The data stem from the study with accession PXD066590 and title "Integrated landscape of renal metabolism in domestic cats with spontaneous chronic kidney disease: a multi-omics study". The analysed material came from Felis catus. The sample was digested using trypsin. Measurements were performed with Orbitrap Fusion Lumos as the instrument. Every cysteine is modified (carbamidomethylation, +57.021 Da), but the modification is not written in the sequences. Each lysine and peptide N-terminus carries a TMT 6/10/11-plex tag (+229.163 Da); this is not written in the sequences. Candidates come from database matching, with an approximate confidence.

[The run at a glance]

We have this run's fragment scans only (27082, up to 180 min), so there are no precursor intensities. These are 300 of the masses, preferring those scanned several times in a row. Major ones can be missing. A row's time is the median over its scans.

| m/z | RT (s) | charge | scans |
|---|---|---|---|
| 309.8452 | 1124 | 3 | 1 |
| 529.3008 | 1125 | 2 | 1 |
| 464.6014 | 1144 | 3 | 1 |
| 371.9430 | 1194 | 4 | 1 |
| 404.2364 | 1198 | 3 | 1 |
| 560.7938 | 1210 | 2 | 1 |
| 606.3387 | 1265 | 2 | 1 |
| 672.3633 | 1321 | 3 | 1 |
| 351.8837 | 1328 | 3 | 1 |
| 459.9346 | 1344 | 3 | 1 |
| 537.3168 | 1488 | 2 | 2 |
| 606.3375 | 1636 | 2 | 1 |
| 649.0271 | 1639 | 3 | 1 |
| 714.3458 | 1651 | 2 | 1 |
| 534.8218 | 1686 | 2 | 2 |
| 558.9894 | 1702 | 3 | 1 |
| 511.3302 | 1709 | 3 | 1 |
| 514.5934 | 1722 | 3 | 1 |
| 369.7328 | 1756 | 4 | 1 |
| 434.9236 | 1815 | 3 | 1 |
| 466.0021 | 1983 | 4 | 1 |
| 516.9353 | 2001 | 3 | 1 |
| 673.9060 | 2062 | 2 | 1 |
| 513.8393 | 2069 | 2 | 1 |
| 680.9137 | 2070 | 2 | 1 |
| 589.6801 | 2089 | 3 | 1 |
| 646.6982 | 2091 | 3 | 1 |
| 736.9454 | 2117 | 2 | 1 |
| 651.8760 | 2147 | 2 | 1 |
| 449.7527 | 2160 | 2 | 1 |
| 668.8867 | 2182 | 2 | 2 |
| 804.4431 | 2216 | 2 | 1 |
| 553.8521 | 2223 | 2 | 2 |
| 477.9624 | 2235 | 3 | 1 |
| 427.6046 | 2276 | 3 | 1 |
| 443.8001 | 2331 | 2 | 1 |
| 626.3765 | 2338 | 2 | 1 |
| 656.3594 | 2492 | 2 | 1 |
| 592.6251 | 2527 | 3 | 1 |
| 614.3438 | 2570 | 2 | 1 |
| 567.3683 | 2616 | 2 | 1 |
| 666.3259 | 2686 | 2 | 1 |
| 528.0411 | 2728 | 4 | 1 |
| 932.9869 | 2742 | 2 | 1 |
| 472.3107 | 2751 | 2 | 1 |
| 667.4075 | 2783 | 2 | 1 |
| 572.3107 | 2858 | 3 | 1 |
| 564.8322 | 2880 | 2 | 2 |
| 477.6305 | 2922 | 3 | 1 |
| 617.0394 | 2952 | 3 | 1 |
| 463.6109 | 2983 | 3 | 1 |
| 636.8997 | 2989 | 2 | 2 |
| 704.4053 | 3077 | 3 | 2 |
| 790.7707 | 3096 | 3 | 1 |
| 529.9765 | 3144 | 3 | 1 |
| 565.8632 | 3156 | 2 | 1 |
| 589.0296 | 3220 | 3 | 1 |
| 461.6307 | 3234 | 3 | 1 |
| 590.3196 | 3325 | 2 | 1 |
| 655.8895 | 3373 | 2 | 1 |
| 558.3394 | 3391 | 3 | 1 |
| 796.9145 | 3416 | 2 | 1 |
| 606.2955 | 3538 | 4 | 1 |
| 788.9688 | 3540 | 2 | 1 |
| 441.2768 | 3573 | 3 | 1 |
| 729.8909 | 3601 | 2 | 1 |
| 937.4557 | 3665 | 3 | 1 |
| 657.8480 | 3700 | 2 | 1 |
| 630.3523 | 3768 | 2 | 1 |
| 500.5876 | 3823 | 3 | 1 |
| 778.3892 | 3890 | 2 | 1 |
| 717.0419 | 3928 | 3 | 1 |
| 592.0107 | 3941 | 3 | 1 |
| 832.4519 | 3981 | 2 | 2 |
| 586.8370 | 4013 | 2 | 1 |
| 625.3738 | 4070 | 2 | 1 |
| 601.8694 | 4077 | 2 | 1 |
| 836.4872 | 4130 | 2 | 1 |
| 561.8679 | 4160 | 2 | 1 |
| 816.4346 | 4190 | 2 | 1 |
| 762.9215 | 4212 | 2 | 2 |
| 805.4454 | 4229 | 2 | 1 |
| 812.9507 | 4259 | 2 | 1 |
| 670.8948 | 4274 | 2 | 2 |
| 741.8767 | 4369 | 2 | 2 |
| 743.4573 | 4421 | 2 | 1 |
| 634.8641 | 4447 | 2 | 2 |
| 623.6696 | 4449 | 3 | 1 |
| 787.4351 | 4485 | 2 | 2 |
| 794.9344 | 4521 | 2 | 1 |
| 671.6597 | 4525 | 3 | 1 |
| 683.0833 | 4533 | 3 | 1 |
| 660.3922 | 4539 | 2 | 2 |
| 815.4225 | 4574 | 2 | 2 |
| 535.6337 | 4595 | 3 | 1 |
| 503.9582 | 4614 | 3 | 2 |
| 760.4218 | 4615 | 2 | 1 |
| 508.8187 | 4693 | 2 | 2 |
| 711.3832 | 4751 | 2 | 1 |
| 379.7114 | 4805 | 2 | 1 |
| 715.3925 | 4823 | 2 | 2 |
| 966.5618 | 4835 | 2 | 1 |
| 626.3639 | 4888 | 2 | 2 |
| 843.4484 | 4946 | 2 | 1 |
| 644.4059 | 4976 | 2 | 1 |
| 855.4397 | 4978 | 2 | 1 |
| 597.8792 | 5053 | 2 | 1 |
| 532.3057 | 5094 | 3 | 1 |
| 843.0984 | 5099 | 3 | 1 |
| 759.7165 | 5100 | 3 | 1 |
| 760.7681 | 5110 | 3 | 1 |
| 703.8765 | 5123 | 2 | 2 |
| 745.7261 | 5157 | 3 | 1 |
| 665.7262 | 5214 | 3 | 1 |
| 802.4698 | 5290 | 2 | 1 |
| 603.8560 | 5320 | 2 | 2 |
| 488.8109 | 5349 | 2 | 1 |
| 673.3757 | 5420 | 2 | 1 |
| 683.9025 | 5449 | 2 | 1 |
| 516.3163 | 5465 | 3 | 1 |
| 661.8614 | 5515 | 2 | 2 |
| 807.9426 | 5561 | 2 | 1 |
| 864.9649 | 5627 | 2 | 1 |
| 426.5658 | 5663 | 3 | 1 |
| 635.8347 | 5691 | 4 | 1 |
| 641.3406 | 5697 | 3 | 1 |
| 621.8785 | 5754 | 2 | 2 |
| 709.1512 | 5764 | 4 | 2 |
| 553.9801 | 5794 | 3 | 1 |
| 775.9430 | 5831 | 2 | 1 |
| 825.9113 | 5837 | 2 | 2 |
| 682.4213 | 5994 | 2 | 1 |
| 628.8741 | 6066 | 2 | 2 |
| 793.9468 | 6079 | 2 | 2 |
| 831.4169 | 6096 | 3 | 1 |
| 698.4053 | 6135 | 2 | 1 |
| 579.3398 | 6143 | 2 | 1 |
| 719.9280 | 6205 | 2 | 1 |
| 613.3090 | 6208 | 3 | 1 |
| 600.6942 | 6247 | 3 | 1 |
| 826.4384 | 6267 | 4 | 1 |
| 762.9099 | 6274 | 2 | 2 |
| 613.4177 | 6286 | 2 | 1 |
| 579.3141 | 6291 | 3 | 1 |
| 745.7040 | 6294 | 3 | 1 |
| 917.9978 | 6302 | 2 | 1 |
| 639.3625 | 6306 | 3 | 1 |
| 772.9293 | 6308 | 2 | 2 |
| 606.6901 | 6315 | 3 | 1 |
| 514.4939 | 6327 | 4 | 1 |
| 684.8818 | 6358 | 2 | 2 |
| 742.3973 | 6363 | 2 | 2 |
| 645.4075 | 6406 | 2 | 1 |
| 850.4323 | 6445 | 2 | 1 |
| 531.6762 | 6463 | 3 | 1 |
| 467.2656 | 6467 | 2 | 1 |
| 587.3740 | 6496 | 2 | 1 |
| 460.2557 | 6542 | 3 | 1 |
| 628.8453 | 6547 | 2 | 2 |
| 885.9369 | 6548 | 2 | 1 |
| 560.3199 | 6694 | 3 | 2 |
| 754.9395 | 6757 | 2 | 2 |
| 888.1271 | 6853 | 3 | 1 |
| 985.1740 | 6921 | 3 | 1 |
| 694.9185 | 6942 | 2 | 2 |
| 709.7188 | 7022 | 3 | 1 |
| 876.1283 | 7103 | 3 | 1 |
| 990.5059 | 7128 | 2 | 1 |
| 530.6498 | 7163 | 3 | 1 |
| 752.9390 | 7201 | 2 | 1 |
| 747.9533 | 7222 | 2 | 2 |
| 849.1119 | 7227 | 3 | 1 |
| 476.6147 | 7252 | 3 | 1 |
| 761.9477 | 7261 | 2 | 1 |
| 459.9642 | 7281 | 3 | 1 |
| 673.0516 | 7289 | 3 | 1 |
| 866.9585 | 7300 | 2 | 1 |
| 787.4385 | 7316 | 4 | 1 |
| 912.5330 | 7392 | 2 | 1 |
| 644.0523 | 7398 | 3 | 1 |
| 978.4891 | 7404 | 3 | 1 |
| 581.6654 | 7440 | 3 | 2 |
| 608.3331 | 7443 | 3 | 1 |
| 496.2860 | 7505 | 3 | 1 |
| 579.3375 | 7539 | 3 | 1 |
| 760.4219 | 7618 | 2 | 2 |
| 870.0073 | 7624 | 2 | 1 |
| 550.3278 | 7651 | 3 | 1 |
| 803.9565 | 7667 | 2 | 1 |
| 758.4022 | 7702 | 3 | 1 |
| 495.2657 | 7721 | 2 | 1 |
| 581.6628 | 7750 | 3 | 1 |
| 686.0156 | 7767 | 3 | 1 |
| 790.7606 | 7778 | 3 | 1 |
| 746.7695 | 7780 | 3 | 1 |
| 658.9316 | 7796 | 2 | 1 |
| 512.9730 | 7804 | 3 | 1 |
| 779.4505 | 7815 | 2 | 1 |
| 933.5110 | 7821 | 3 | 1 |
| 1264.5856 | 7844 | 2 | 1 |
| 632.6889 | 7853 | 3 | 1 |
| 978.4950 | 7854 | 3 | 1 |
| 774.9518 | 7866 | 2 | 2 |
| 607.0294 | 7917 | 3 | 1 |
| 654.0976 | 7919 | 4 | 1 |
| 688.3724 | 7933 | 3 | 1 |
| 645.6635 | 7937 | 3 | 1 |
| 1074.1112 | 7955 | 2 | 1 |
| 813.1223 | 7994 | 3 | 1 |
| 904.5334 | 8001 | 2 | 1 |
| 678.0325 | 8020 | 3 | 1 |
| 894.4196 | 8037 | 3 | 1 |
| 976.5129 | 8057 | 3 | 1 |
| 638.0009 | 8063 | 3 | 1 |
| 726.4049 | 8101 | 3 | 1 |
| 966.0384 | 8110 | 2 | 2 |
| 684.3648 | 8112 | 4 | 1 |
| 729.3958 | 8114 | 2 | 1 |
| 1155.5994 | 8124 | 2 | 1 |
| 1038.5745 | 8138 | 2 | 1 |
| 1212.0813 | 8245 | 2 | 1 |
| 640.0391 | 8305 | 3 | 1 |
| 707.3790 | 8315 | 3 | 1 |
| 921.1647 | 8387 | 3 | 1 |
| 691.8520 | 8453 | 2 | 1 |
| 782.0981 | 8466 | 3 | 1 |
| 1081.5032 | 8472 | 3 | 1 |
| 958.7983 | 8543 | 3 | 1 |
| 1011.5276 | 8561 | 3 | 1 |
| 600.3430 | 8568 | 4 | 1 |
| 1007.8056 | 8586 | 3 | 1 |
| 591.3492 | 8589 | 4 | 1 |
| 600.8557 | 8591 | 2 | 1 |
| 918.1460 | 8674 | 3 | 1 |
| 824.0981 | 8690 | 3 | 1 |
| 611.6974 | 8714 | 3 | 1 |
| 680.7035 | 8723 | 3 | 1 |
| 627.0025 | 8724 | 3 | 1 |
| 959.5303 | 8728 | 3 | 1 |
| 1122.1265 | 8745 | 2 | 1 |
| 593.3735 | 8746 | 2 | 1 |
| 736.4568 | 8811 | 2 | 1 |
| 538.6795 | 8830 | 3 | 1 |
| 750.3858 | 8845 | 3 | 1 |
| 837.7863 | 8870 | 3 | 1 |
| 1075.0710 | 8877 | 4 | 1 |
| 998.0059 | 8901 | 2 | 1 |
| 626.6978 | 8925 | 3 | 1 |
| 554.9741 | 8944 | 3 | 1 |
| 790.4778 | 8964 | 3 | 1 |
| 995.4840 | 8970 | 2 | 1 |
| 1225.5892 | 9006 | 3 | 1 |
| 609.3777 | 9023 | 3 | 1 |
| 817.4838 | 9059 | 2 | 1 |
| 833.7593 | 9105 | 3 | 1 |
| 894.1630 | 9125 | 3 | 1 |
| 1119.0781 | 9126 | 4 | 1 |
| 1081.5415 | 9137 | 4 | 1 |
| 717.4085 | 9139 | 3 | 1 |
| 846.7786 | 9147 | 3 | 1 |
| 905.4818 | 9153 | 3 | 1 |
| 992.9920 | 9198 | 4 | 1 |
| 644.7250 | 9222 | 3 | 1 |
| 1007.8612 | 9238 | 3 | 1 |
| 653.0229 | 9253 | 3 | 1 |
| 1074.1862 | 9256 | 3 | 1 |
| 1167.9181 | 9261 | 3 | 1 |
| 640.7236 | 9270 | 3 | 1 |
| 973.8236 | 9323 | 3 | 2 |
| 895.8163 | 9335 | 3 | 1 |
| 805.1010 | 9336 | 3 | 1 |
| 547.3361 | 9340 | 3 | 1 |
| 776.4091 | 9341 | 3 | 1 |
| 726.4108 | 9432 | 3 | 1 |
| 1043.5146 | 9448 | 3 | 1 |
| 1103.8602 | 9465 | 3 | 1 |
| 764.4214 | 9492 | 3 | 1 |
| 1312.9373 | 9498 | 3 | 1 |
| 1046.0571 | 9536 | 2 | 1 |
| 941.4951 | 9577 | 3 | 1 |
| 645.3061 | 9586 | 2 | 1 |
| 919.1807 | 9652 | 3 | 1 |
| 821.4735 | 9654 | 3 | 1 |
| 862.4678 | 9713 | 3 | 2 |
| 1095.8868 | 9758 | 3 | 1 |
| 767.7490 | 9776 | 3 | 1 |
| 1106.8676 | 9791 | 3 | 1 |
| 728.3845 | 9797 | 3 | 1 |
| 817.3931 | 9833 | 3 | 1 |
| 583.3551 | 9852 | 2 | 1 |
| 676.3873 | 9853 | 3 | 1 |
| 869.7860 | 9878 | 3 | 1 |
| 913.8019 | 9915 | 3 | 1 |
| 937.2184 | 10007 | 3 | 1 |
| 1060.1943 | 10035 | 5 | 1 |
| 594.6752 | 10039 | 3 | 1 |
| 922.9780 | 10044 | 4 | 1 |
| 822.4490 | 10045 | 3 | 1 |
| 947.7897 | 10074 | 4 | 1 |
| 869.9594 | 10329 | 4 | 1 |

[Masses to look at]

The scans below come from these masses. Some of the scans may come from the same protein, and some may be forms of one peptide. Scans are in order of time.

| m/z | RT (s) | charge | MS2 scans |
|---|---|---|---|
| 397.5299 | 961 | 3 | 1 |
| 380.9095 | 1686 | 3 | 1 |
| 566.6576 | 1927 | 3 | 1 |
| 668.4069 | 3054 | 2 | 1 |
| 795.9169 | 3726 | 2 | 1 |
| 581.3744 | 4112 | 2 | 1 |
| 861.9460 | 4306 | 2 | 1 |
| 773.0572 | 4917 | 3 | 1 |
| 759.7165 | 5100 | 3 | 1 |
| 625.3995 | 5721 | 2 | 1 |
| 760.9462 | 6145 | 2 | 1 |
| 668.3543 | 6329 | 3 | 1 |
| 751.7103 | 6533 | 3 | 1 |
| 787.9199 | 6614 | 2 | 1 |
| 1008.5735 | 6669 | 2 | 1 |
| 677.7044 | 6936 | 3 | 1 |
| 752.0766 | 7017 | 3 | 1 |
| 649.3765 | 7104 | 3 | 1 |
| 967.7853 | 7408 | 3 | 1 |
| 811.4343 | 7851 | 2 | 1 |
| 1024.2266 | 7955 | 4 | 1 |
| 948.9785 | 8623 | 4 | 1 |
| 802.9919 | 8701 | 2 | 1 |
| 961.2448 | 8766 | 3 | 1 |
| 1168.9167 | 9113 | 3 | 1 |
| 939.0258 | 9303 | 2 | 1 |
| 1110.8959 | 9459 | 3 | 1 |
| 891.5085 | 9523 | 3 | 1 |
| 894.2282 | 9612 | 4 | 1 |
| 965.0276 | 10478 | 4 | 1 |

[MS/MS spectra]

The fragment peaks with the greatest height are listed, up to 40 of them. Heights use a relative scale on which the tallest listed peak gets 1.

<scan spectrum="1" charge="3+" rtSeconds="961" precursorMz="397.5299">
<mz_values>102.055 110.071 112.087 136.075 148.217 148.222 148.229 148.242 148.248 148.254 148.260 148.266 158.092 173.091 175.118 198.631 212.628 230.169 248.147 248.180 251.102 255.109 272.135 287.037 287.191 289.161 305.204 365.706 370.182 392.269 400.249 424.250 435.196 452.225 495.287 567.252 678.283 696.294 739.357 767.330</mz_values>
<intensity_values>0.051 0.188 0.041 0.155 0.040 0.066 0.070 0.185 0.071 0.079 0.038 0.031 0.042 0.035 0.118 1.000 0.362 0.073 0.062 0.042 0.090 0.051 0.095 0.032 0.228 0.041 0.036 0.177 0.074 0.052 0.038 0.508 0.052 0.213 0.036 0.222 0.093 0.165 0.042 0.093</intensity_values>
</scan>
Marked peaks: 175.118 (y1 +R), 289.161 (y2 +N), 452.225 (y3 +Y), 567.252 (y4 +D), 696.294 (y5 +E), 767.330 (y6 +A), 287.191 (b1 +G), 424.250 (b2 +H), 212.628 (b2²⁺), 495.287 (b3 +A), 248.147 (b3²⁺), 739.357 (b5 +ED), 370.182 (b5²⁺), 158.092 (y1-NH3), 272.135 (y2-NH3), 435.196 (y3-NH3), 678.283 (y5-H2O), 102.055 (Imm-E), 110.071 (Imm-H), 112.087 (Imm-R-NH3), 136.075 (Imm-Y), 230.169 (tag ion)
Candidates, best first:
1. GHAEDYNR (confidence 0.99)

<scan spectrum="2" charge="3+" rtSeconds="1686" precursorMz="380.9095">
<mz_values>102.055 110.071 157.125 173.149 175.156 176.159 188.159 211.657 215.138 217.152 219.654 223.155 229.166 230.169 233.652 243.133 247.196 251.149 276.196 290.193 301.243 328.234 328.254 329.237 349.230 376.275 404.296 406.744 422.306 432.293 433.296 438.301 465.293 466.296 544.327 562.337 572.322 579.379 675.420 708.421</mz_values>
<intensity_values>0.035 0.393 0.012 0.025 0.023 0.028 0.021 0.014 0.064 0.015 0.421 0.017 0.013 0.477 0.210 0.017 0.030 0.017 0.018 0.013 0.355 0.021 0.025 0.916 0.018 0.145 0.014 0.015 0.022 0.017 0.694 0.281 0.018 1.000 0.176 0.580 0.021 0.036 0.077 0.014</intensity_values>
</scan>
Marked peaks: 376.275 (y1 +K), 433.296 (y2 +G), 217.152 (y2²⁺), 708.421 (b5), 230.169 (tag ion)
Candidates, best first:
1. LNPPGGK (confidence 0.70)

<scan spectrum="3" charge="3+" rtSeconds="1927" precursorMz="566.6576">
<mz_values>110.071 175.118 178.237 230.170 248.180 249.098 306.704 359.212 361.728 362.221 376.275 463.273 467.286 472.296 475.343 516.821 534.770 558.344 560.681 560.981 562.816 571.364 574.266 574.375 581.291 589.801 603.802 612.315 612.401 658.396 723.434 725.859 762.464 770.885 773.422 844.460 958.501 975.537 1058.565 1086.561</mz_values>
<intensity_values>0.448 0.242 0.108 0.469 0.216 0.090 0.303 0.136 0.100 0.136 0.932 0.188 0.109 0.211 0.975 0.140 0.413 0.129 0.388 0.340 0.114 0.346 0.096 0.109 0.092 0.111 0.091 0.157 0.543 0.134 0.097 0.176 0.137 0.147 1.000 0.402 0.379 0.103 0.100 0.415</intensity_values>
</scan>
Marked peaks: 376.275 (y1 +K), 475.343 (y2 +V), 612.401 (y3 +H), 306.704 (y3²⁺), 463.273 (y6²⁺ +ANQ), 359.212 (b1 +E), 472.296 (b2 +L), 571.364 (b3 +V), 658.396 (b4 +S), 773.422 (b5 +D), 844.460 (b6 +A), 958.501 (b7 +N), 1086.561 (b8 +Q), 612.315 (b9²⁺ +H), 723.434 (y4-NH3), 362.221 (y4-NH3²⁺), 603.802 (b9-NH3²⁺), 1058.565 (a8), 560.981 (precursor-NH3³⁺), 110.071 (Imm-H), 230.170 (tag ion)
Candidates, best first:
1. ELVSDANQHVK (confidence 0.99)

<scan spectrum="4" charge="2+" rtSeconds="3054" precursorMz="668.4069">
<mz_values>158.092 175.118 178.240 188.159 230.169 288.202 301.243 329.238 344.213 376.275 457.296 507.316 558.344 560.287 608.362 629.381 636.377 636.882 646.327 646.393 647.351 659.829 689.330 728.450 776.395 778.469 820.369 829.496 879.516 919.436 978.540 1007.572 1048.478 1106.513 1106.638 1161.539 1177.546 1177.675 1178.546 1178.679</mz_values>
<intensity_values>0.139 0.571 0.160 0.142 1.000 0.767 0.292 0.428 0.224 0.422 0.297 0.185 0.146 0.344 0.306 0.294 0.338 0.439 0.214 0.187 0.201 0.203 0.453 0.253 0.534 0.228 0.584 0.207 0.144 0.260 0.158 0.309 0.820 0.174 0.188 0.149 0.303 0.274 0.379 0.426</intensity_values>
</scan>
Marked peaks: 376.275 (y1 +K), 507.316 (y2 +M), 608.362 (y3 +T), 778.469 (y5 +AV), 879.516 (y6 +T), 1007.572 (y7 +Q), 329.238 (b1 +V), 457.296 (b2 +Q), 558.344 (b3 +T), 629.381 (b4 +A), 728.450 (b5 +V), 829.496 (b6 +T), 301.243 (a1), 230.169 (tag ion)
Candidates, best first:
1. VQTAVTMK (confidence 0.99)
Likely also present: NTDEMVELR, charge 2, m/z 668.34; its peaks: 175.118 (y1), 288.202 (y2), 560.287 (b3), 647.351 (y5), 689.330 (b4), 776.395 (y6), 820.369 (b5), 919.436 (b6), 1048.478 (b7)

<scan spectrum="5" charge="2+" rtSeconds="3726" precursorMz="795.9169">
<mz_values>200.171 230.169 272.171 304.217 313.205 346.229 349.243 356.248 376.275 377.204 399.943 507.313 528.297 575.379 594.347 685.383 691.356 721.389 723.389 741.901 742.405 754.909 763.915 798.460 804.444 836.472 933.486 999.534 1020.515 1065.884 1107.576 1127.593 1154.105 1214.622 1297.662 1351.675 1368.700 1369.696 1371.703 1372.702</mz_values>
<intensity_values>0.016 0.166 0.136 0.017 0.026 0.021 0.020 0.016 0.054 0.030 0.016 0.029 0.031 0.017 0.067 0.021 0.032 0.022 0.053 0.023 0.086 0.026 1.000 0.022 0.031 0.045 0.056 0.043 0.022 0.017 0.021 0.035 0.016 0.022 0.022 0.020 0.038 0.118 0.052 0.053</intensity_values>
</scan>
Marked peaks: 376.275 (y1 +K), 507.313 (y2 +M), 594.347 (y3 +S), 723.389 (y4 +E), 836.472 (y5 +L), 999.534 (y6 +Y), 1127.593 (y7 +Q), 1214.622 (y8 +S), 377.204 (b1 +M[Oxidation]), 528.297 (b3-CH4SO), 691.356 (b4-CH4SO), 804.444 (b5-CH4SO), 933.486 (b6-CH4SO), 1020.515 (b7-CH4SO), 763.915 (precursor-CH4SO²⁺), 230.169 (tag ion)
Candidates, best first:
1. M[Oxidation]SQYLESMK (confidence 0.90)

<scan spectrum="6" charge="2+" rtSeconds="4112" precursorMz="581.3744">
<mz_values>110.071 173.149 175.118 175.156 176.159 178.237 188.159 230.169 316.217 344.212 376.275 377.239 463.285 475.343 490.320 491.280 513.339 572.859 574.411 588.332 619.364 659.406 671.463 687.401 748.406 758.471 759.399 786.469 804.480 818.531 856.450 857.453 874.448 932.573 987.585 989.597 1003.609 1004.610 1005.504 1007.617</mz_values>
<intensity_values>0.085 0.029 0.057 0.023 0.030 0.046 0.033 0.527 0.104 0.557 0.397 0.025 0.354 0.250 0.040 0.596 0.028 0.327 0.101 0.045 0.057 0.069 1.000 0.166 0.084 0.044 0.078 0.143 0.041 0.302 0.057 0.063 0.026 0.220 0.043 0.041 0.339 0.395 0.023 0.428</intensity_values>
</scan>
Marked peaks: no ion series assigned
Candidates, best first: no peptide assigned

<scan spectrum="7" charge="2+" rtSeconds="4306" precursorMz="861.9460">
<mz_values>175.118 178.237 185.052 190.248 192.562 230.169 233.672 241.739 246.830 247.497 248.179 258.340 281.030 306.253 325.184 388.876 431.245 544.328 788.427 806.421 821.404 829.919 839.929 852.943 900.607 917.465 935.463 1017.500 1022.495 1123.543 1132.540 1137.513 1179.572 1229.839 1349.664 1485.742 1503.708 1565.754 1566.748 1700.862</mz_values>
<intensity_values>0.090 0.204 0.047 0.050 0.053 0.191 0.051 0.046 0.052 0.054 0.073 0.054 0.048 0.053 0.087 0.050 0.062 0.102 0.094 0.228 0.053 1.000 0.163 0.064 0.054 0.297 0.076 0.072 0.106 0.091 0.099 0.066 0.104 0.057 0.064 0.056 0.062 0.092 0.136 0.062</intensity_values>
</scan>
Marked peaks: 175.118 (y1 +R), 788.427 (y7), 917.465 (y8 +E), 1349.664 (y12), 431.245 (b3 +GSG), 544.328 (b4 +I), 806.421 (b6 +FD), 935.463 (b7 +E), 1022.495 (b8 +S), 1123.543 (b9 +T), 852.943 (precursor-H2O²⁺), 325.184 (int PVQ), 230.169 (tag ion)
Candidates, best first:
1. GSGIFDESTPVQTR (confidence 0.99)

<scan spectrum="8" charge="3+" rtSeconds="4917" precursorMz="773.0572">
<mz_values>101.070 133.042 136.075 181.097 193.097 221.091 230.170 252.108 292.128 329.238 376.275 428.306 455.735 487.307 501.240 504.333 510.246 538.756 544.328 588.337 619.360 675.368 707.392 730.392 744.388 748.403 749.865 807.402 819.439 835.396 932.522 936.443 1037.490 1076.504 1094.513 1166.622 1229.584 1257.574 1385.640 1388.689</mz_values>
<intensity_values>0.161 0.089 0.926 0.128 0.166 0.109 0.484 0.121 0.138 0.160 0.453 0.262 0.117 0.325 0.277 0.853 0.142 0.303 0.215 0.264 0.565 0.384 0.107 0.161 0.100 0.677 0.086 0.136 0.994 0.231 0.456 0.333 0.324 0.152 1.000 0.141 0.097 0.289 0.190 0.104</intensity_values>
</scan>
Marked peaks: 376.275 (y1 +K), 504.333 (y2 +Q), 619.360 (y3 +D), 748.403 (y4 +E), 819.439 (y5 +A), 932.522 (y6 +L), 329.238 (b1 +V), 428.306 (b2 +V), 588.337 (b3 +C), 675.368 (b4 +S), 835.396 (b5 +C), 936.443 (b6 +T), 1037.490 (b7 +T), 1094.513 (b8 +G), 1257.574 (b9 +Y), 1385.640 (b10 +Q), 487.307 (y2-NH3), 730.392 (y4-H2O), 1076.504 (b8-H2O), 807.402 (a5), 1229.584 (a9), 193.097 (int GY-CO), 221.091 (int GY), 292.128 (int YQ), 101.070 (Imm-Q), 133.042 (Imm-C(cam)), 136.075 (Imm-Y), 230.170 (tag ion)
Candidates, best first:
1. VVCSCTTGYQLAEDQK (confidence 0.99)

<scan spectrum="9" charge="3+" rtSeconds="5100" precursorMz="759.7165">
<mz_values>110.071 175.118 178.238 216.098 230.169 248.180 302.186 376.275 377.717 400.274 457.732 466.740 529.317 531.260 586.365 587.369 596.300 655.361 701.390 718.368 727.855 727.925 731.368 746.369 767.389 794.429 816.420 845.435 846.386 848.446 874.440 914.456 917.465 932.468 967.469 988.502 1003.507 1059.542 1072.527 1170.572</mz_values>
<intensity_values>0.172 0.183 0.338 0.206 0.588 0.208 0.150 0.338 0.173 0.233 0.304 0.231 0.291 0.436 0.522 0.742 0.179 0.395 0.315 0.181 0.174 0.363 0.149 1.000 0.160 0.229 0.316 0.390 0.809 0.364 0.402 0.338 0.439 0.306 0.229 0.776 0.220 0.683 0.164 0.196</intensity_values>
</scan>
Marked peaks: 175.118 (y1 +R), 586.365 (y5), 701.390 (y6 +D), 816.420 (y7 +D), 917.465 (y8 +T), 988.502 (y9 +A), 1059.542 (y10 +A), 400.274 (b2 +AV), 529.317 (b3 +E), 746.369 (b5 +GC), 845.435 (b6 +V), 932.468 (b7 +S), 1003.507 (b8 +A), 1170.572 (y11-NH3), 914.456 (b7-H2O), 1072.527 (b9-H2O), 718.368 (a5), 216.098 (int SQ), 230.169 (tag ion)
Candidates, best first:
1. AVEGCVSASQAATDDGQLLR (confidence 0.99)

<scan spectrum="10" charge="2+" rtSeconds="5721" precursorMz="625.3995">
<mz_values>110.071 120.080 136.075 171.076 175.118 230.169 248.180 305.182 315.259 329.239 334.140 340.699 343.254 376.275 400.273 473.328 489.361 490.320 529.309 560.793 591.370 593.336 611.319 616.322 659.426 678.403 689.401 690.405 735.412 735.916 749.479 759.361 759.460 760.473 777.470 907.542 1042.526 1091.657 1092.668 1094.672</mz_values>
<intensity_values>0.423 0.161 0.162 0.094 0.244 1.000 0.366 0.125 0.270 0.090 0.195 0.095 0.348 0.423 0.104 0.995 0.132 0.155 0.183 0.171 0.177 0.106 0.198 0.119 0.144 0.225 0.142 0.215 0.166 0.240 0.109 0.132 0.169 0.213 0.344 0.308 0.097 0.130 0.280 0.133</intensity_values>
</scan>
Marked peaks: 376.275 (y1 +K), 473.328 (y2 +P), 659.426 (y4 +SV), 760.473 (y5 +T), 907.542 (y6 +F), 343.254 (b1 +I), 490.320 (b2 +F), 591.370 (b3 +T), 678.403 (b4 +S), 777.470 (b5 +V), 759.460 (b5-H2O), 315.259 (a1), 749.479 (a5), 120.080 (Imm-F), 230.169 (tag ion)
Candidates, best first:
1. IFTSVPK (confidence 0.99)

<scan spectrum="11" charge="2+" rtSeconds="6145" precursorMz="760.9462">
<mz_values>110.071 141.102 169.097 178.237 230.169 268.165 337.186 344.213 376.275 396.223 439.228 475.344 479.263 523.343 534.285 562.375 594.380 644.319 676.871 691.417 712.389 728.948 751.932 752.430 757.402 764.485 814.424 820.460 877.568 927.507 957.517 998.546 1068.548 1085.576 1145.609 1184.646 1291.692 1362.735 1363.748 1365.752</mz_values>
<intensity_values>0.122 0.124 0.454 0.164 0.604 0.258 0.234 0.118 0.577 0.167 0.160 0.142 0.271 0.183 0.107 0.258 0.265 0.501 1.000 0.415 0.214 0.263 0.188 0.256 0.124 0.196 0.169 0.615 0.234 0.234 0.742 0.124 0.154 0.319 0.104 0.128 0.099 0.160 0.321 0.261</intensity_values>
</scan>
Marked peaks: 376.275 (y1 +K), 523.343 (y2 +F), 594.380 (y3 +A), 764.485 (y5 +GI), 877.568 (y6 +L), 344.213 (b1 +N), 644.319 (b4 +GQD), 757.402 (b5 +L), 814.424 (b6 +G), 927.507 (b7 +I), 998.546 (b8 +A), 1145.609 (b9 +F), 751.932 (precursor-H2O²⁺), 752.430 (precursor-NH3²⁺), 230.169 (tag ion)
Candidates, best first:
1. NGQDLGIAFK (confidence 0.99)

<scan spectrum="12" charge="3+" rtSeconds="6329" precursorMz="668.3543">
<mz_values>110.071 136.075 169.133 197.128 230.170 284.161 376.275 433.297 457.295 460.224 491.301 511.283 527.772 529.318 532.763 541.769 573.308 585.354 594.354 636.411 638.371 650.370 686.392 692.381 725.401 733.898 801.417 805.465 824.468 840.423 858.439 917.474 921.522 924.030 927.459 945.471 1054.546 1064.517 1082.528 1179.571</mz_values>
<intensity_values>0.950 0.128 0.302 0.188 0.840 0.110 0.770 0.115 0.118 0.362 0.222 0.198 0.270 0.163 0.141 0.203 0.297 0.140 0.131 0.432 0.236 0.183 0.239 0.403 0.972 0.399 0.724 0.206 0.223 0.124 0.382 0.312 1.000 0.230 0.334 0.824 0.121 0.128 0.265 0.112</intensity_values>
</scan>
Marked peaks: 376.275 (y1 +K), 491.301 (y2 +D), 638.371 (y3 +F), 725.401 (y4 +S), 824.468 (y5 +V), 921.522 (y6 +P), 460.224 (b2 +DD), 573.308 (b3 +I), 686.392 (b4 +L), 801.417 (b5 +N[Deamidated]), 858.439 (b6 +G), 945.471 (b7 +S), 1082.528 (b8 +H), 541.769 (b8²⁺), 840.423 (b6-H2O), 927.459 (b7-H2O), 1064.517 (b8-H2O), 532.763 (b8-H2O²⁺), 917.474 (a7), 169.133 (int PV-CO), 197.128 (int PV), 284.161 (int PVS), 110.071 (Imm-H), 230.170 (tag ion)
Candidates, best first:
1. DDILN[Deamidated]GSHPVSFDK (confidence 0.99)

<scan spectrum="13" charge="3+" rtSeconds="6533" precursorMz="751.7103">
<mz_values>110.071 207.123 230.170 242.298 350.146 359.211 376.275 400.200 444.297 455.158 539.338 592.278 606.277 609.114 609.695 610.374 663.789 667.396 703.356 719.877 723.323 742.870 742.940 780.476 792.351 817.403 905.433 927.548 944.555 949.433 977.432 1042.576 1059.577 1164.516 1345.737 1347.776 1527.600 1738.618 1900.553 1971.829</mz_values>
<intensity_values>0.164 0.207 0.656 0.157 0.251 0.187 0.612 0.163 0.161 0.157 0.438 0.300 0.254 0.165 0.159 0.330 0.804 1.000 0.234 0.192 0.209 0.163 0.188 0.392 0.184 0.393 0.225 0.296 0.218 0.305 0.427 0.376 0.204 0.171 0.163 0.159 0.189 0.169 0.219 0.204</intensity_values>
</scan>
Marked peaks: 376.275 (y1 +K), 539.338 (y2 +Y), 610.374 (y3 +A), 667.396 (y4 +G), 780.476 (y5 +L), 927.548 (y6 +F), 1042.576 (y7 +D), 359.211 (b1 +E), 703.356 (b4 +WGT), 817.403 (b5 +N), 977.432 (b6 +C), 606.277 (b8²⁺ +PH), 663.789 (b9²⁺ +D), 949.433 (a6), 350.146 (int PHD), 110.071 (Imm-H), 230.170 (tag ion)
Candidates, best first:
1. EWGTNCPHDFLGAYK (confidence 0.99)

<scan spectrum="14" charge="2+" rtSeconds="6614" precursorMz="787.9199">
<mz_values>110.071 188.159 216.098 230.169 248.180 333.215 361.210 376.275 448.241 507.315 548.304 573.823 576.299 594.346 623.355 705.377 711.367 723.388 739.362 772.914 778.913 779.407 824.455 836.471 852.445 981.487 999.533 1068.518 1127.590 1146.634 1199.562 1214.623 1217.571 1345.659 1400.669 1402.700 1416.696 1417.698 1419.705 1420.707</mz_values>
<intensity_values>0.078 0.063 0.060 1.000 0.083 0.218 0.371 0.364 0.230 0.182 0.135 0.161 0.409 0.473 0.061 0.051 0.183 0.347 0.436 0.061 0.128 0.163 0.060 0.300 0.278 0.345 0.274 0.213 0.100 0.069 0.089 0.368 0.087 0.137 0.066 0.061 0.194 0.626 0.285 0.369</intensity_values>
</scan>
Compared with scan 5, this peptide measures about 15.99 Da lighter. Shared peaks include scan 5's y1, y2, y3, y4, y5, y6, y7 and y8. Shifted by that mass: that scan's b1 to 361.210.
Marked peaks: 376.275 (y1 +K), 507.315 (y2 +M), 594.346 (y3 +S), 723.388 (y4 +E), 836.471 (y5 +L), 999.533 (y6 +Y), 1127.590 (y7 +Q), 1214.623 (y8 +S), 361.210 (b1 +M), 448.241 (b2 +S), 576.299 (b3 +Q), 739.362 (b4 +Y), 852.445 (b5 +L), 981.487 (b6 +E), 1068.518 (b7 +S), 1199.562 (b8 +M), 705.377 (y4-H2O), 333.215 (a1), 548.304 (a3), 711.367 (a4), 824.455 (a5), 778.913 (precursor-H2O²⁺), 779.407 (precursor-NH3²⁺), 216.098 (int SQ), 230.169 (tag ion)
Candidates, best first:
1. MSQYLESMK (confidence 0.99)

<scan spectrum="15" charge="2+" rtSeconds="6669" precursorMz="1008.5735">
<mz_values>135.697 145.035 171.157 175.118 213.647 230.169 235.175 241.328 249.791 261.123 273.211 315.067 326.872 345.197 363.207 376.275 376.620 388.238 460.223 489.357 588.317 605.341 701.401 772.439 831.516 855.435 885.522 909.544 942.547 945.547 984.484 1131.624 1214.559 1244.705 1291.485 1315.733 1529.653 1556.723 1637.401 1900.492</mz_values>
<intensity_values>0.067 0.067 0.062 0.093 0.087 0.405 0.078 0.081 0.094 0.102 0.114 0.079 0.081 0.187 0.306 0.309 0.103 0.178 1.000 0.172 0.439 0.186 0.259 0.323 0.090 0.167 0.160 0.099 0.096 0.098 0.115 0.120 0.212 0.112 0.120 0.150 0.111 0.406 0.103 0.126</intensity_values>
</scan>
Marked peaks: 376.275 (y1 +K), 605.341 (y4 +GDG), 1131.624 (y9), 1315.733 (y11 +LA), 588.317 (b3 +TQE), 701.401 (b4 +L), 885.522 (b6 +LA), 230.169 (tag ion)
Candidates, best first:
1. TQELLAEVQGLGDGK (confidence 0.60)
2. TQELALEVQGLGDGK (confidence 0.30)

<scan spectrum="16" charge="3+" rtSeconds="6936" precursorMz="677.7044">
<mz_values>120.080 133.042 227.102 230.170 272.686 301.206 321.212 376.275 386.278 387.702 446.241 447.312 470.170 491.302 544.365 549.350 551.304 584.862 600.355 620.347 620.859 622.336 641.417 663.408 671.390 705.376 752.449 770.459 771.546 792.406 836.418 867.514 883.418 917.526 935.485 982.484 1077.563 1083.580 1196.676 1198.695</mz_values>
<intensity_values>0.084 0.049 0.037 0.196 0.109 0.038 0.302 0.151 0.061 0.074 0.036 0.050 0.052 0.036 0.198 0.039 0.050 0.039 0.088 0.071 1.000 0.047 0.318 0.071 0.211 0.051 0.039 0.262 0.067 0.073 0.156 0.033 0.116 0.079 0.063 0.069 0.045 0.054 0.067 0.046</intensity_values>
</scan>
Marked peaks: 376.275 (y1 +K), 447.312 (y2 +A), 544.365 (y3 +P), 272.686 (y3²⁺), 641.417 (y4 +P), 321.212 (y4²⁺), 867.514 (y6 +PE), 600.355 (b3 +QEL), 671.390 (b4 +A), 770.459 (b5 +V), 917.526 (b6 +F), 1077.563 (b7 +C), 752.449 (b5-H2O), 227.102 (int PE), 120.080 (Imm-F), 133.042 (Imm-C(cam)), 230.170 (tag ion)
Candidates, best first:
1. QELAVFCSPEPPAK (confidence 0.99)

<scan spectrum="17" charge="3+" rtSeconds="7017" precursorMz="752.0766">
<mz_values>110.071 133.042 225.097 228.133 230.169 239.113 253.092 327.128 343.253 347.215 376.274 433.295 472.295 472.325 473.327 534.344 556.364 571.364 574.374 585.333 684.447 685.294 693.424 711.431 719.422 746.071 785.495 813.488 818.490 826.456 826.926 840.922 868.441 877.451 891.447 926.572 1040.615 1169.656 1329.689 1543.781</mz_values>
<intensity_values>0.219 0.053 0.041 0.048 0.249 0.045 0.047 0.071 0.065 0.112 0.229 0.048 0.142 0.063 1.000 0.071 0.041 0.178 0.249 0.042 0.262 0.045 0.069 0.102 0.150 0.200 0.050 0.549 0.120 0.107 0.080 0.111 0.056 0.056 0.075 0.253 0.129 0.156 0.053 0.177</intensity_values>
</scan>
Marked peaks: 376.274 (y1 +K), 473.327 (y2 +P), 574.374 (y3 +T), 711.431 (y4 +H), 826.456 (y5 +D), 343.253 (b1 +L), 472.295 (b2 +E), 571.364 (b3 +V), 684.447 (b4 +L), 813.488 (b5 +E), 926.572 (b6 +L), 1040.615 (b7 +N), 1169.656 (b8 +E), 1329.689 (b9 +C), 1543.781 (b11 +VD), 840.922 (b12²⁺ +H), 891.447 (b13²⁺ +T), 556.364 (y3-H2O), 693.424 (y4-H2O), 347.215 (y4-H2O²⁺), 785.495 (a5), 746.071 (precursor-H2O³⁺), 225.097 (int DH-CO), 228.133 (int LN), 239.113 (int HT), 253.092 (int DH), 110.071 (Imm-H), 133.042 (Imm-C(cam)), 230.169 (tag ion)
Candidates, best first:
1. LEVLELNECVDHTPK (confidence 0.99)

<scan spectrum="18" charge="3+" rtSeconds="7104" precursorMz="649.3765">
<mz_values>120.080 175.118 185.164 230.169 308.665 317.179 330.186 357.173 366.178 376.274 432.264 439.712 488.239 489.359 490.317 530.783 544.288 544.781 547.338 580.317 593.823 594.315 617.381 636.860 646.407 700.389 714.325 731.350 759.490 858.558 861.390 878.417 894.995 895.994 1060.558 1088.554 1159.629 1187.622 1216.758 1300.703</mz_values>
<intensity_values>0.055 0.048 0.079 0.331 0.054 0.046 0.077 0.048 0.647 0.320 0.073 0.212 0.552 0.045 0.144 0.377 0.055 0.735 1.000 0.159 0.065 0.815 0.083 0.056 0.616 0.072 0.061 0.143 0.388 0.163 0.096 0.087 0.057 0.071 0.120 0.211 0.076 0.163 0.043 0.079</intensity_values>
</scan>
Marked peaks: 376.274 (y1 +K), 490.317 (y2 +N), 547.338 (y3 +G), 646.407 (y4 +V), 759.490 (y5 +L), 858.558 (y6 +V), 308.665 (b3²⁺ +DRD), 731.350 (b4 +D), 366.178 (b4²⁺), 878.417 (b5 +F), 439.712 (b5²⁺), 488.239 (b6²⁺ +P), 1088.554 (b7 +I), 544.781 (b7²⁺), 1187.622 (b8 +V), 594.315 (b8²⁺), 1300.703 (b9 +L), 700.389 (b10²⁺ +V), 714.325 (b4-NH3), 357.173 (b4-H2O²⁺), 861.390 (b5-NH3), 1060.558 (a7), 1159.629 (a8), 120.080 (Imm-F), 230.169 (tag ion)
Candidates, best first:
1. DRDDFPIVLVGNK (confidence 0.99)

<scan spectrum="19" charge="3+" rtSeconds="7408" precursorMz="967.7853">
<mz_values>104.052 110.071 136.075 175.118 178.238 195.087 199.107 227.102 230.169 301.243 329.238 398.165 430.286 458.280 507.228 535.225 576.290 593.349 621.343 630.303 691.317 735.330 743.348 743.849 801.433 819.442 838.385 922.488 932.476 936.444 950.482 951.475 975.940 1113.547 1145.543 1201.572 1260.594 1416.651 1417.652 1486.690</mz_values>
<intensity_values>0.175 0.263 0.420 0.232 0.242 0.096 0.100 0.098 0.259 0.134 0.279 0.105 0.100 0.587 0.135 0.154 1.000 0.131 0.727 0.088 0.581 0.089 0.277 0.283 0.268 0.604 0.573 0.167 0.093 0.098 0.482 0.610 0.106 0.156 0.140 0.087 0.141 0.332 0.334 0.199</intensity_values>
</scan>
Marked peaks: 175.118 (y1 +R), 576.290 (y4 +CIQ), 691.317 (y5 +N[Deamidated]), 838.385 (y6 +F), 951.475 (y7 +L), 1145.543 (y9 +GH), 630.303 (y10²⁺ +N), 743.348 (y12²⁺ +PE), 329.238 (b1 +V), 458.280 (b2 +E), 621.343 (b3 +Y), 819.442 (b5 +PT), 950.482 (b6 +M), 1113.547 (b7 +Y), 1416.651 (b10 +STD), 975.940 (b15²⁺), 801.433 (b5-H2O), 932.476 (b6-H2O), 301.243 (a1), 430.286 (a2), 593.349 (a3), 922.488 (a6), 195.087 (int GH), 199.107 (int PT), 227.102 (int PE), 398.165 (int PENG), 535.225 (int PENGH), 104.052 (Imm-M), 110.071 (Imm-H), 136.075 (Imm-Y), 230.169 (tag ion), 743.849 (y12²⁺+i), 1417.652 (b10+i)
Candidates, best first:
1. VEYPTMYSTDPENGHLFN[Deamidated]CIQR (confidence 0.98)

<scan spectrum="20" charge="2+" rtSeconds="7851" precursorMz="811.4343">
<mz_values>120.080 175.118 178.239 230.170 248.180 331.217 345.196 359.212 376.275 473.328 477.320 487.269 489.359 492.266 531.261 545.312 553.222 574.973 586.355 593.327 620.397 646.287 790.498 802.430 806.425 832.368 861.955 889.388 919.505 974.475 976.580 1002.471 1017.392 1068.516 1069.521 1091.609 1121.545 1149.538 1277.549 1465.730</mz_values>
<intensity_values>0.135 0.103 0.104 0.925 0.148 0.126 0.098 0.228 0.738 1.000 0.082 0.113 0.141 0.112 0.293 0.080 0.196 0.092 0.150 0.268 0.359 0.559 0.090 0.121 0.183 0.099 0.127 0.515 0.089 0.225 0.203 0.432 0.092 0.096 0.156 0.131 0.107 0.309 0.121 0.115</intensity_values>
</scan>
Marked peaks: 376.275 (y1 +K), 473.328 (y2 +P), 620.397 (y3 +F), 790.498 (y5 +GI), 976.580 (y6 +W), 1091.609 (y7 +D), 359.212 (b1 +E), 531.261 (b3 +GD), 646.287 (b4 +D), 832.368 (b5 +W), 889.388 (b6 +G), 1002.471 (b7 +I), 1149.538 (b8 +F), 331.217 (a1), 974.475 (a7), 1121.545 (a8), 802.430 (precursor-H2O²⁺), 120.080 (Imm-F), 230.170 (tag ion)
Candidates, best first:
1. EGDDWGIFPK (confidence 0.99)

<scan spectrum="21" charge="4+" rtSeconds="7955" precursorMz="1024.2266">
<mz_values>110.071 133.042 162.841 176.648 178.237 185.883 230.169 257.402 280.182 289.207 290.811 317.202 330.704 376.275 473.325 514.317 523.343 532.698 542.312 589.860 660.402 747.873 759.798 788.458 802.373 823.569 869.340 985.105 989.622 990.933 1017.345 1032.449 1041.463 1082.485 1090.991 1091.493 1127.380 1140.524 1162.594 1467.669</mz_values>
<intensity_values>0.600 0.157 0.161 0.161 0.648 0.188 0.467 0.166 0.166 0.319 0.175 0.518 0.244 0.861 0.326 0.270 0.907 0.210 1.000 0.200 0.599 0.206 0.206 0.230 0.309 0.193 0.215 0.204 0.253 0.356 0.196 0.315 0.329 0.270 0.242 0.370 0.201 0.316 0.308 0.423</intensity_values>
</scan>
Marked peaks: 376.275 (y1 +K), 523.343 (y2 +F), 660.402 (y3 +H), 330.704 (y3²⁺), 1162.594 (y7), 317.202 (b1 +S), 542.312 (b3 +PQ), 802.373 (b12²⁺), 990.933 (b15²⁺ +FDD), 1041.463 (b16²⁺ +T), 1090.991 (b17²⁺ +V), 1140.524 (b18²⁺ +V), 1032.449 (b16-H2O²⁺), 1082.485 (b17-NH3²⁺), 289.207 (a1), 514.317 (a3), 110.071 (Imm-H), 133.042 (Imm-C(cam)), 230.169 (tag ion), 1091.493 (b17²⁺+i)
Candidates, best first:
1. SPQPPVEEEDEHFDDTVVCLDTYNCDLHFK (confidence 0.90)

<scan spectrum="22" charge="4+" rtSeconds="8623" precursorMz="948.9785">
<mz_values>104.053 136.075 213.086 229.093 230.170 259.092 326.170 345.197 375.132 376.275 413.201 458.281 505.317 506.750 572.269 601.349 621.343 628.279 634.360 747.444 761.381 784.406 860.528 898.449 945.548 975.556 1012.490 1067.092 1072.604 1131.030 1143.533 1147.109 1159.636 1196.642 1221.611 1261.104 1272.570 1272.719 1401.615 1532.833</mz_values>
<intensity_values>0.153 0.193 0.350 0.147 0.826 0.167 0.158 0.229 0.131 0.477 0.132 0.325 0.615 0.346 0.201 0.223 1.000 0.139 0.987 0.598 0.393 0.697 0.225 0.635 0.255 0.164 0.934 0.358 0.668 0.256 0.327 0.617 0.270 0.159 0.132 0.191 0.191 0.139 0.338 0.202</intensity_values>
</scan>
Marked peaks: 376.275 (y1 +K), 505.317 (y2 +E), 634.360 (y3 +E), 747.444 (y4 +L), 860.528 (y5 +I), 975.556 (y6 +D), 1072.604 (y7 +P), 1159.636 (y8 +S), 1272.719 (y9 +L), 1532.833 (y11 +PY), 945.548 (y12²⁺ +K), 1067.092 (y15²⁺ +GGE), 1147.109 (y16²⁺ +C), 1196.642 (y17²⁺ +V), 345.197 (b1 +D), 458.281 (b2 +I), 621.343 (b3 +Y), 784.406 (b4 +Y), 898.449 (b5 +N), 1012.490 (b6 +N), 1143.533 (b7 +M), 1272.570 (b8 +E), 1401.615 (b9 +E), 1131.030 (b15²⁺), 213.086 (int PD), 229.093 (int NN), 259.092 (int EE), 326.170 (int PDI), 375.132 (int NME), 413.201 (int LSPD), 601.349 (int GGEK), 104.053 (Imm-M), 136.075 (Imm-Y), 230.170 (tag ion)
Candidates, best first:
1. DIYYNNMEEVCGGEKPYLSPDILEEK (confidence 0.99)

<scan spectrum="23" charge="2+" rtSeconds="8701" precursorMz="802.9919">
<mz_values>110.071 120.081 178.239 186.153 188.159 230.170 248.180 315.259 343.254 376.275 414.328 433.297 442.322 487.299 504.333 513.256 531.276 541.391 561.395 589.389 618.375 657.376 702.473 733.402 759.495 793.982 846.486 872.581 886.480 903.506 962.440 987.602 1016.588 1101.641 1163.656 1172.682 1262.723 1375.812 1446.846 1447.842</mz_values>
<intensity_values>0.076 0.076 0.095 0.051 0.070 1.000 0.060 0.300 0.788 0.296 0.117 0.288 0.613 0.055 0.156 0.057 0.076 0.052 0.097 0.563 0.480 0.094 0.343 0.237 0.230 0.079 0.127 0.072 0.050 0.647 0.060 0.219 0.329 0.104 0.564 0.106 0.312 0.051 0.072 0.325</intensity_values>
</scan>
Marked peaks: 376.275 (y1 +K), 433.297 (y2 +G), 504.333 (y3 +A), 618.375 (y4 +N), 733.402 (y5 +D), 846.486 (y6 +L), 903.506 (y7 +G), 1016.588 (y8 +L), 1163.656 (y9 +F), 1262.723 (y10 +V), 343.254 (b1 +L), 442.322 (b2 +V), 589.389 (b3 +F), 702.473 (b4 +L), 759.495 (b5 +G), 872.581 (b6 +L), 987.602 (b7 +D), 1101.641 (b8 +N), 1172.682 (b9 +A), 886.480 (y7-NH3), 315.259 (a1), 414.328 (a2), 561.395 (a3), 793.982 (precursor-H2O²⁺), 120.081 (Imm-F), 230.170 (tag ion)
Candidates, best first:
1. LVFLGLDNAGK (confidence 0.99)

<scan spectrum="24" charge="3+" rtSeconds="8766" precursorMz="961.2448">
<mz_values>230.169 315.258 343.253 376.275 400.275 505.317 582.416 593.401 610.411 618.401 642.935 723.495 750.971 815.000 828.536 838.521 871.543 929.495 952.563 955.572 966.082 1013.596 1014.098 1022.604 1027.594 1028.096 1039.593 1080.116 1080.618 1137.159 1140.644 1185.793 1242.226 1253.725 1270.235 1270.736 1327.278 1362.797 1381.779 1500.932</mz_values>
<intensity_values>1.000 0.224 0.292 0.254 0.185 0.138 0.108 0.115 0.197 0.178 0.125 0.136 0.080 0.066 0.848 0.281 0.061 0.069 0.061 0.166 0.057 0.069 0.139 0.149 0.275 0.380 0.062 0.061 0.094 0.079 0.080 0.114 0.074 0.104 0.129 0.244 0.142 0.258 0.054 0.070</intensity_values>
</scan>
Marked peaks: 376.275 (y1 +K), 505.317 (y2 +E), 618.401 (y3 +L), 828.536 (y5 +PI), 1185.793 (y6 +K), 593.401 (y6²⁺), 642.935 (y7²⁺ +V), 1500.932 (y9 +SE), 750.971 (y9²⁺), 815.000 (y10²⁺ +Q), 871.543 (y11²⁺ +L), 1022.604 (y14²⁺ +NST), 1080.116 (y15²⁺ +D), 1270.235 (y19²⁺), 343.253 (b1 +I), 400.275 (b2 +G), 610.411 (b4 +PI), 723.495 (b5 +L), 838.521 (b6 +D), 952.563 (b7 +N), 1039.593 (b8 +S), 1140.644 (b9 +T), 1253.725 (b10 +L), 1381.779 (b11 +Q), 1027.594 (b15²⁺), 1013.596 (y14-H2O²⁺), 1014.098 (y14-NH3²⁺), 315.258 (a1), 582.416 (a4), 955.572 (precursor-NH3³⁺), 230.169 (tag ion), 1028.096 (b15²⁺+i), 1080.618 (y15²⁺+i), 1270.736 (y19²⁺+i)
Candidates, best first:
1. IGPILDNSTLQSEVKPILEK (confidence 0.99)

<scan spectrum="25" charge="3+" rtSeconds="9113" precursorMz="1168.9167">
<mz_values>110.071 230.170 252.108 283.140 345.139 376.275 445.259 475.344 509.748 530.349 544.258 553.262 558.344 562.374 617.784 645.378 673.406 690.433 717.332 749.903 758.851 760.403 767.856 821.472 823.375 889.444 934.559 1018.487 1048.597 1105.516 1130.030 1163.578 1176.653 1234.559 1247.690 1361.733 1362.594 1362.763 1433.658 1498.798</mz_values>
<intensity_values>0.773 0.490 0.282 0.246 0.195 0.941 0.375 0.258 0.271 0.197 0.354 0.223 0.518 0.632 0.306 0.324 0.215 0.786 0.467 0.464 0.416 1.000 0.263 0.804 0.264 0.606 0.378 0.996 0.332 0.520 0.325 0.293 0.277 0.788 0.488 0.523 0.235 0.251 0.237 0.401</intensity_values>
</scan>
Marked peaks: no ion series assigned
Candidates, best first: not identified

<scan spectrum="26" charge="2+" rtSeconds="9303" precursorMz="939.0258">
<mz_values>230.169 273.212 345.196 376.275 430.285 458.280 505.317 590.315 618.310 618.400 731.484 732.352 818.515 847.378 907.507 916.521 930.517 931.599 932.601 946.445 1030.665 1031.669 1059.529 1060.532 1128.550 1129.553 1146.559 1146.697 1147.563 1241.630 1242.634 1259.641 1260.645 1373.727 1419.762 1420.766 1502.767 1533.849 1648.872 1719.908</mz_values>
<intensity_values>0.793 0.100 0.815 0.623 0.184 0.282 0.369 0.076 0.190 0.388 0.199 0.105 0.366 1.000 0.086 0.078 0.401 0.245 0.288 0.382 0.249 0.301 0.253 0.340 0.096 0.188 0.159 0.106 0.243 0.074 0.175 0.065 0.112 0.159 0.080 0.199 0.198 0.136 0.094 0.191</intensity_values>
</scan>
Marked peaks: 376.275 (y1 +K), 505.317 (y2 +E), 618.400 (y3 +L), 731.484 (y4 +L), 818.515 (y5 +S), 931.599 (y6 +L), 1030.665 (y7 +V), 1419.762 (y10 +CND), 345.196 (b1 +D), 458.280 (b2 +I), 618.310 (b3 +C), 732.352 (b4 +N), 847.378 (b5 +D), 946.445 (b6 +V), 1059.529 (b7 +L), 1146.559 (b8 +S), 1259.641 (b9 +L), 1128.550 (b8-H2O), 1241.630 (b9-H2O), 430.285 (a2), 590.315 (a3), 930.517 (precursor-NH3²⁺), 230.169 (tag ion), 932.601 (y6+i), 1031.669 (y7+i)
Candidates, best first:
1. DICNDVLSLLEK (confidence 0.99)

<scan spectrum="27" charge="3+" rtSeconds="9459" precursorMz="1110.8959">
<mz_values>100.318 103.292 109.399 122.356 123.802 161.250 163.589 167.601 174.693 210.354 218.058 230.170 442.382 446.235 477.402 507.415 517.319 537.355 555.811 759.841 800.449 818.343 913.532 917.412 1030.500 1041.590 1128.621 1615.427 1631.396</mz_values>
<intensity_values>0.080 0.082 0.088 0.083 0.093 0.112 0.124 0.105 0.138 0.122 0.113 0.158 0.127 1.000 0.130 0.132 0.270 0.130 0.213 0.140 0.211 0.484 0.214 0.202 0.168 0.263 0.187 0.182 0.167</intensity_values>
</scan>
Marked peaks: 446.235 (y4), 818.343 (y7 +CPD), 917.412 (y8 +V), 1030.500 (y9 +L), 517.319 (b3 +VST), 800.449 (b5 +PW), 913.532 (b6 +L), 1041.590 (b7 +Q), 1128.621 (b8 +S), 218.058 (int CG), 230.170 (tag ion)
Candidates, best first:
1. VSTPWLQSLTGACGVVDEAVLVCPDPSSR isolated at M+1 (confidence 0.90)

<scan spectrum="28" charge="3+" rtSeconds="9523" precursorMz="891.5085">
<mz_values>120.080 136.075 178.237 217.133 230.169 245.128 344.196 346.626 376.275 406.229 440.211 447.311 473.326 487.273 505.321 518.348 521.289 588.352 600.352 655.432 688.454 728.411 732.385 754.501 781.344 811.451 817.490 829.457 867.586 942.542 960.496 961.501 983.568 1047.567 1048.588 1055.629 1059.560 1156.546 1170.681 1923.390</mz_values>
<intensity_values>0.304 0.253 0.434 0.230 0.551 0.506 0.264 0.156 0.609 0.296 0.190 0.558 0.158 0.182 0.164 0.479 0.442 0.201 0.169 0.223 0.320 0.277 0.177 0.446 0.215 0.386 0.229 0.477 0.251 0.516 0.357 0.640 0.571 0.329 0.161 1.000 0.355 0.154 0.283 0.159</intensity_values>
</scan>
Marked peaks: 376.275 (y1 +K), 505.321 (y2 +E), 1047.567 (y7), 487.273 (b2 +EQ), 600.352 (b3 +L), 728.411 (b4 +Q), 829.457 (b5 +T), 942.542 (b6 +L), 1055.629 (b7 +I), 588.352 (y3-CH4SO), 983.568 (y7-CH4SO), 811.451 (b5-H2O), 344.196 (int PFV), 120.080 (Imm-F), 230.169 (tag ion)
Candidates, best first:
1. EQLQTLIPFVLNPANLM[Oxidation]EK (confidence 0.99)

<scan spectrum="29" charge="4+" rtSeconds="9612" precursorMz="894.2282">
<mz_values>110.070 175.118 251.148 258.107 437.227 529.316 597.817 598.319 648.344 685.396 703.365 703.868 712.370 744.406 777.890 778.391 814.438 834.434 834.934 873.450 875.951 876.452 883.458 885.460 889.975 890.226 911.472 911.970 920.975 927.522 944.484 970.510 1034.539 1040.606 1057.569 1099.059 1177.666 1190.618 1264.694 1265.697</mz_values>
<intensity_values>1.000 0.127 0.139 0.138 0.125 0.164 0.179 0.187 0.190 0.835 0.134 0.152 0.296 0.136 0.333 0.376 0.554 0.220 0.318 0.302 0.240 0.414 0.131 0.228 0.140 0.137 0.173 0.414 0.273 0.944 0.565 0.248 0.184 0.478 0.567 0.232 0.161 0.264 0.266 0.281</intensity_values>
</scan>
Marked peaks: 175.118 (y1 +R), 685.396 (y7), 814.438 (y8 +E), 927.522 (y9 +I), 1040.606 (y10 +L), 1177.666 (y11 +H), 1264.694 (y12 +S), 529.316 (b3 +EGI), 744.406 (b5 +SQ), 873.450 (b6 +E), 944.484 (b7 +A), 1057.569 (b8 +L), 597.817 (b9²⁺ +H), 648.344 (b10²⁺ +T), 712.370 (b11²⁺ +Q), 777.890 (b12²⁺ +M), 834.434 (b13²⁺ +L), 703.365 (b11-H2O²⁺), 875.951 (b14-H2O²⁺), 911.472 (b15-H2O²⁺), 251.148 (int LH), 258.107 (int QE), 110.070 (Imm-H), 598.319 (b9²⁺+i), 703.868 (b11-H2O²⁺+i), 778.391 (b12²⁺+i), 834.934 (b13²⁺+i), 876.452 (b14-H2O²⁺+i), 911.970 (b15-H2O²⁺+i), 1265.697 (y12+i)
Candidates, best first:
1. EGISQEALHTQMLTAVQEISHLIEPLASAAR isolated at M+1 (confidence 0.70)
2. EGISQEALHTQMLTAVQ[Deamidated]EISHLIEPLASAAR (confidence 0.10)

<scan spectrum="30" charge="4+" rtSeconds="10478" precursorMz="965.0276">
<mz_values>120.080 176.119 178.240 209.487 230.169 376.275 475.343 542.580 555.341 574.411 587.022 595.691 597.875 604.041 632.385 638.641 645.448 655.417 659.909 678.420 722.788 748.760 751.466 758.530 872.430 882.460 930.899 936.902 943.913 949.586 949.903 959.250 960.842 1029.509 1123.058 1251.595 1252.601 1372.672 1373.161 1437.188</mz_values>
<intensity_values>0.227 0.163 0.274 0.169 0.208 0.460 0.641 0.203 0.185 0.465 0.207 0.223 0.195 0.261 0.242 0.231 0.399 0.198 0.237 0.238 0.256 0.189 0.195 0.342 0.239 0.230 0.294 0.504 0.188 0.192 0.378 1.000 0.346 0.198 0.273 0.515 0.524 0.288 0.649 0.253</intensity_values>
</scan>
Marked peaks: no ion series assigned
Candidates, best first: unknown

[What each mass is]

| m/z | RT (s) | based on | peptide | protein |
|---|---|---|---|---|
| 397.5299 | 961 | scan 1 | GHAEDYNR | CHDH |
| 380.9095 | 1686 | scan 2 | LNPPGGK (uncertain) | JPT2, if the peptide is right |
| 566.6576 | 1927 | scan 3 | ELVSDANQHVK | PPP2R1A |
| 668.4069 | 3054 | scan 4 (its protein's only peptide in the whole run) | VQTAVTMK | CHMP1A (rests on one peptide) |
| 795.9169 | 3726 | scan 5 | M[Oxidation]SQYLESMK | CYB5R3 |
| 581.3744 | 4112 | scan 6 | unassigned | - |
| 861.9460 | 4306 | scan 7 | GSGIFDESTPVQTR | JPT2 |
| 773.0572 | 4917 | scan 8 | VVCSCTTGYQLAEDQK | F9 |
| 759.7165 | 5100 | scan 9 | AVEGCVSASQAATDDGQLLR | TLN1 |
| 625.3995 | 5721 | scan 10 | IFTSVPK | BOLA3 |
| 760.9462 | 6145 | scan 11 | NGQDLGIAFK | HNRNPU |
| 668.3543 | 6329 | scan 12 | DDILN[Deamidated]GSHPVSFDK | TLN1 |
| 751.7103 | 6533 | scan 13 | EWGTNCPHDFLGAYK | C1orf50 |
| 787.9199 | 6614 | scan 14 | MSQYLESMK | CYB5R3 |
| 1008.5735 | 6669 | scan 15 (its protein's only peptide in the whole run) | TQELLAEVQGLGDGK (uncertain) | PLEKHO1, if the peptide is right (rests on one peptide) |
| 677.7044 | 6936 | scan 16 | QELAVFCSPEPPAK | TLN1 |
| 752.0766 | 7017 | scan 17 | LEVLELNECVDHTPK | GSTO1 |
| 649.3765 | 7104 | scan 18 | DRDDFPIVLVGNK | RRAS |
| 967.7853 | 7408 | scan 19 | VEYPTMYSTDPENGHLFN[Deamidated]CIQR | MGST3 |
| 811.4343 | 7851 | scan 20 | EGDDWGIFPK | PPID |
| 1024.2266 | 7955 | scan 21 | SPQPPVEEEDEHFDDTVVCLDTYNCDLHFK | HNRNPU |
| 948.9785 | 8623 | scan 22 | DIYYNNMEEVCGGEKPYLSPDILEEK | ATL3 |
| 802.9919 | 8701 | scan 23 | LVFLGLDNAGK | SAR1A |
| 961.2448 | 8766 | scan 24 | IGPILDNSTLQSEVKPILEK | PPP2R1A |
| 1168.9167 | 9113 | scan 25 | unassigned | - |
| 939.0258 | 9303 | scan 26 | DICNDVLSLLEK | YWHAZ |
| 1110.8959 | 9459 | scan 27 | VSTPWLQSLTGACGVVDEAVLVCPDPSSR isolated at M+1 | EMC1 |
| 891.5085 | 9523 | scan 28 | EQLQTLIPFVLNPANLM[Oxidation]EK | ATL3 |
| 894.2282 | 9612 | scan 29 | EGISQEALHTQMLTAVQEISHLIEPLASAAR isolated at M+1 (uncertain) | TLN1, if the peptide is right |
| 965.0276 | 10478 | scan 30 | unassigned | - |

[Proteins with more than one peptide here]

- Scans 3 and 24: 2 peptides of Protein phosphatase 2 scaffold subunit Aalpha (PPP2R1A, A0ABI8AHM3). These scans cover residues 332-342 and 547-566 of its 604 residues.
- Scans 9, 12 and 16: 3 peptides of Talin 1 (TLN1, A0ABI7X3T2). These scans cover residues 221-234, 746-765 and 2155-2168 of its 2541 residues. Scan 29 may belong here too.
- Scans 11 and 21: 2 peptides of Uncharacterized protein (HNRNPU, A0ABI7WM29). These scans cover residues 271-300 and 424-433 of its 825 residues.
- Scans 22 and 28: 2 peptides of GB1/RHD3-type G domain-containing protein (ATL3, A0ABI8AGF4). These scans cover residues 273-291 and 343-368 of its 523 residues.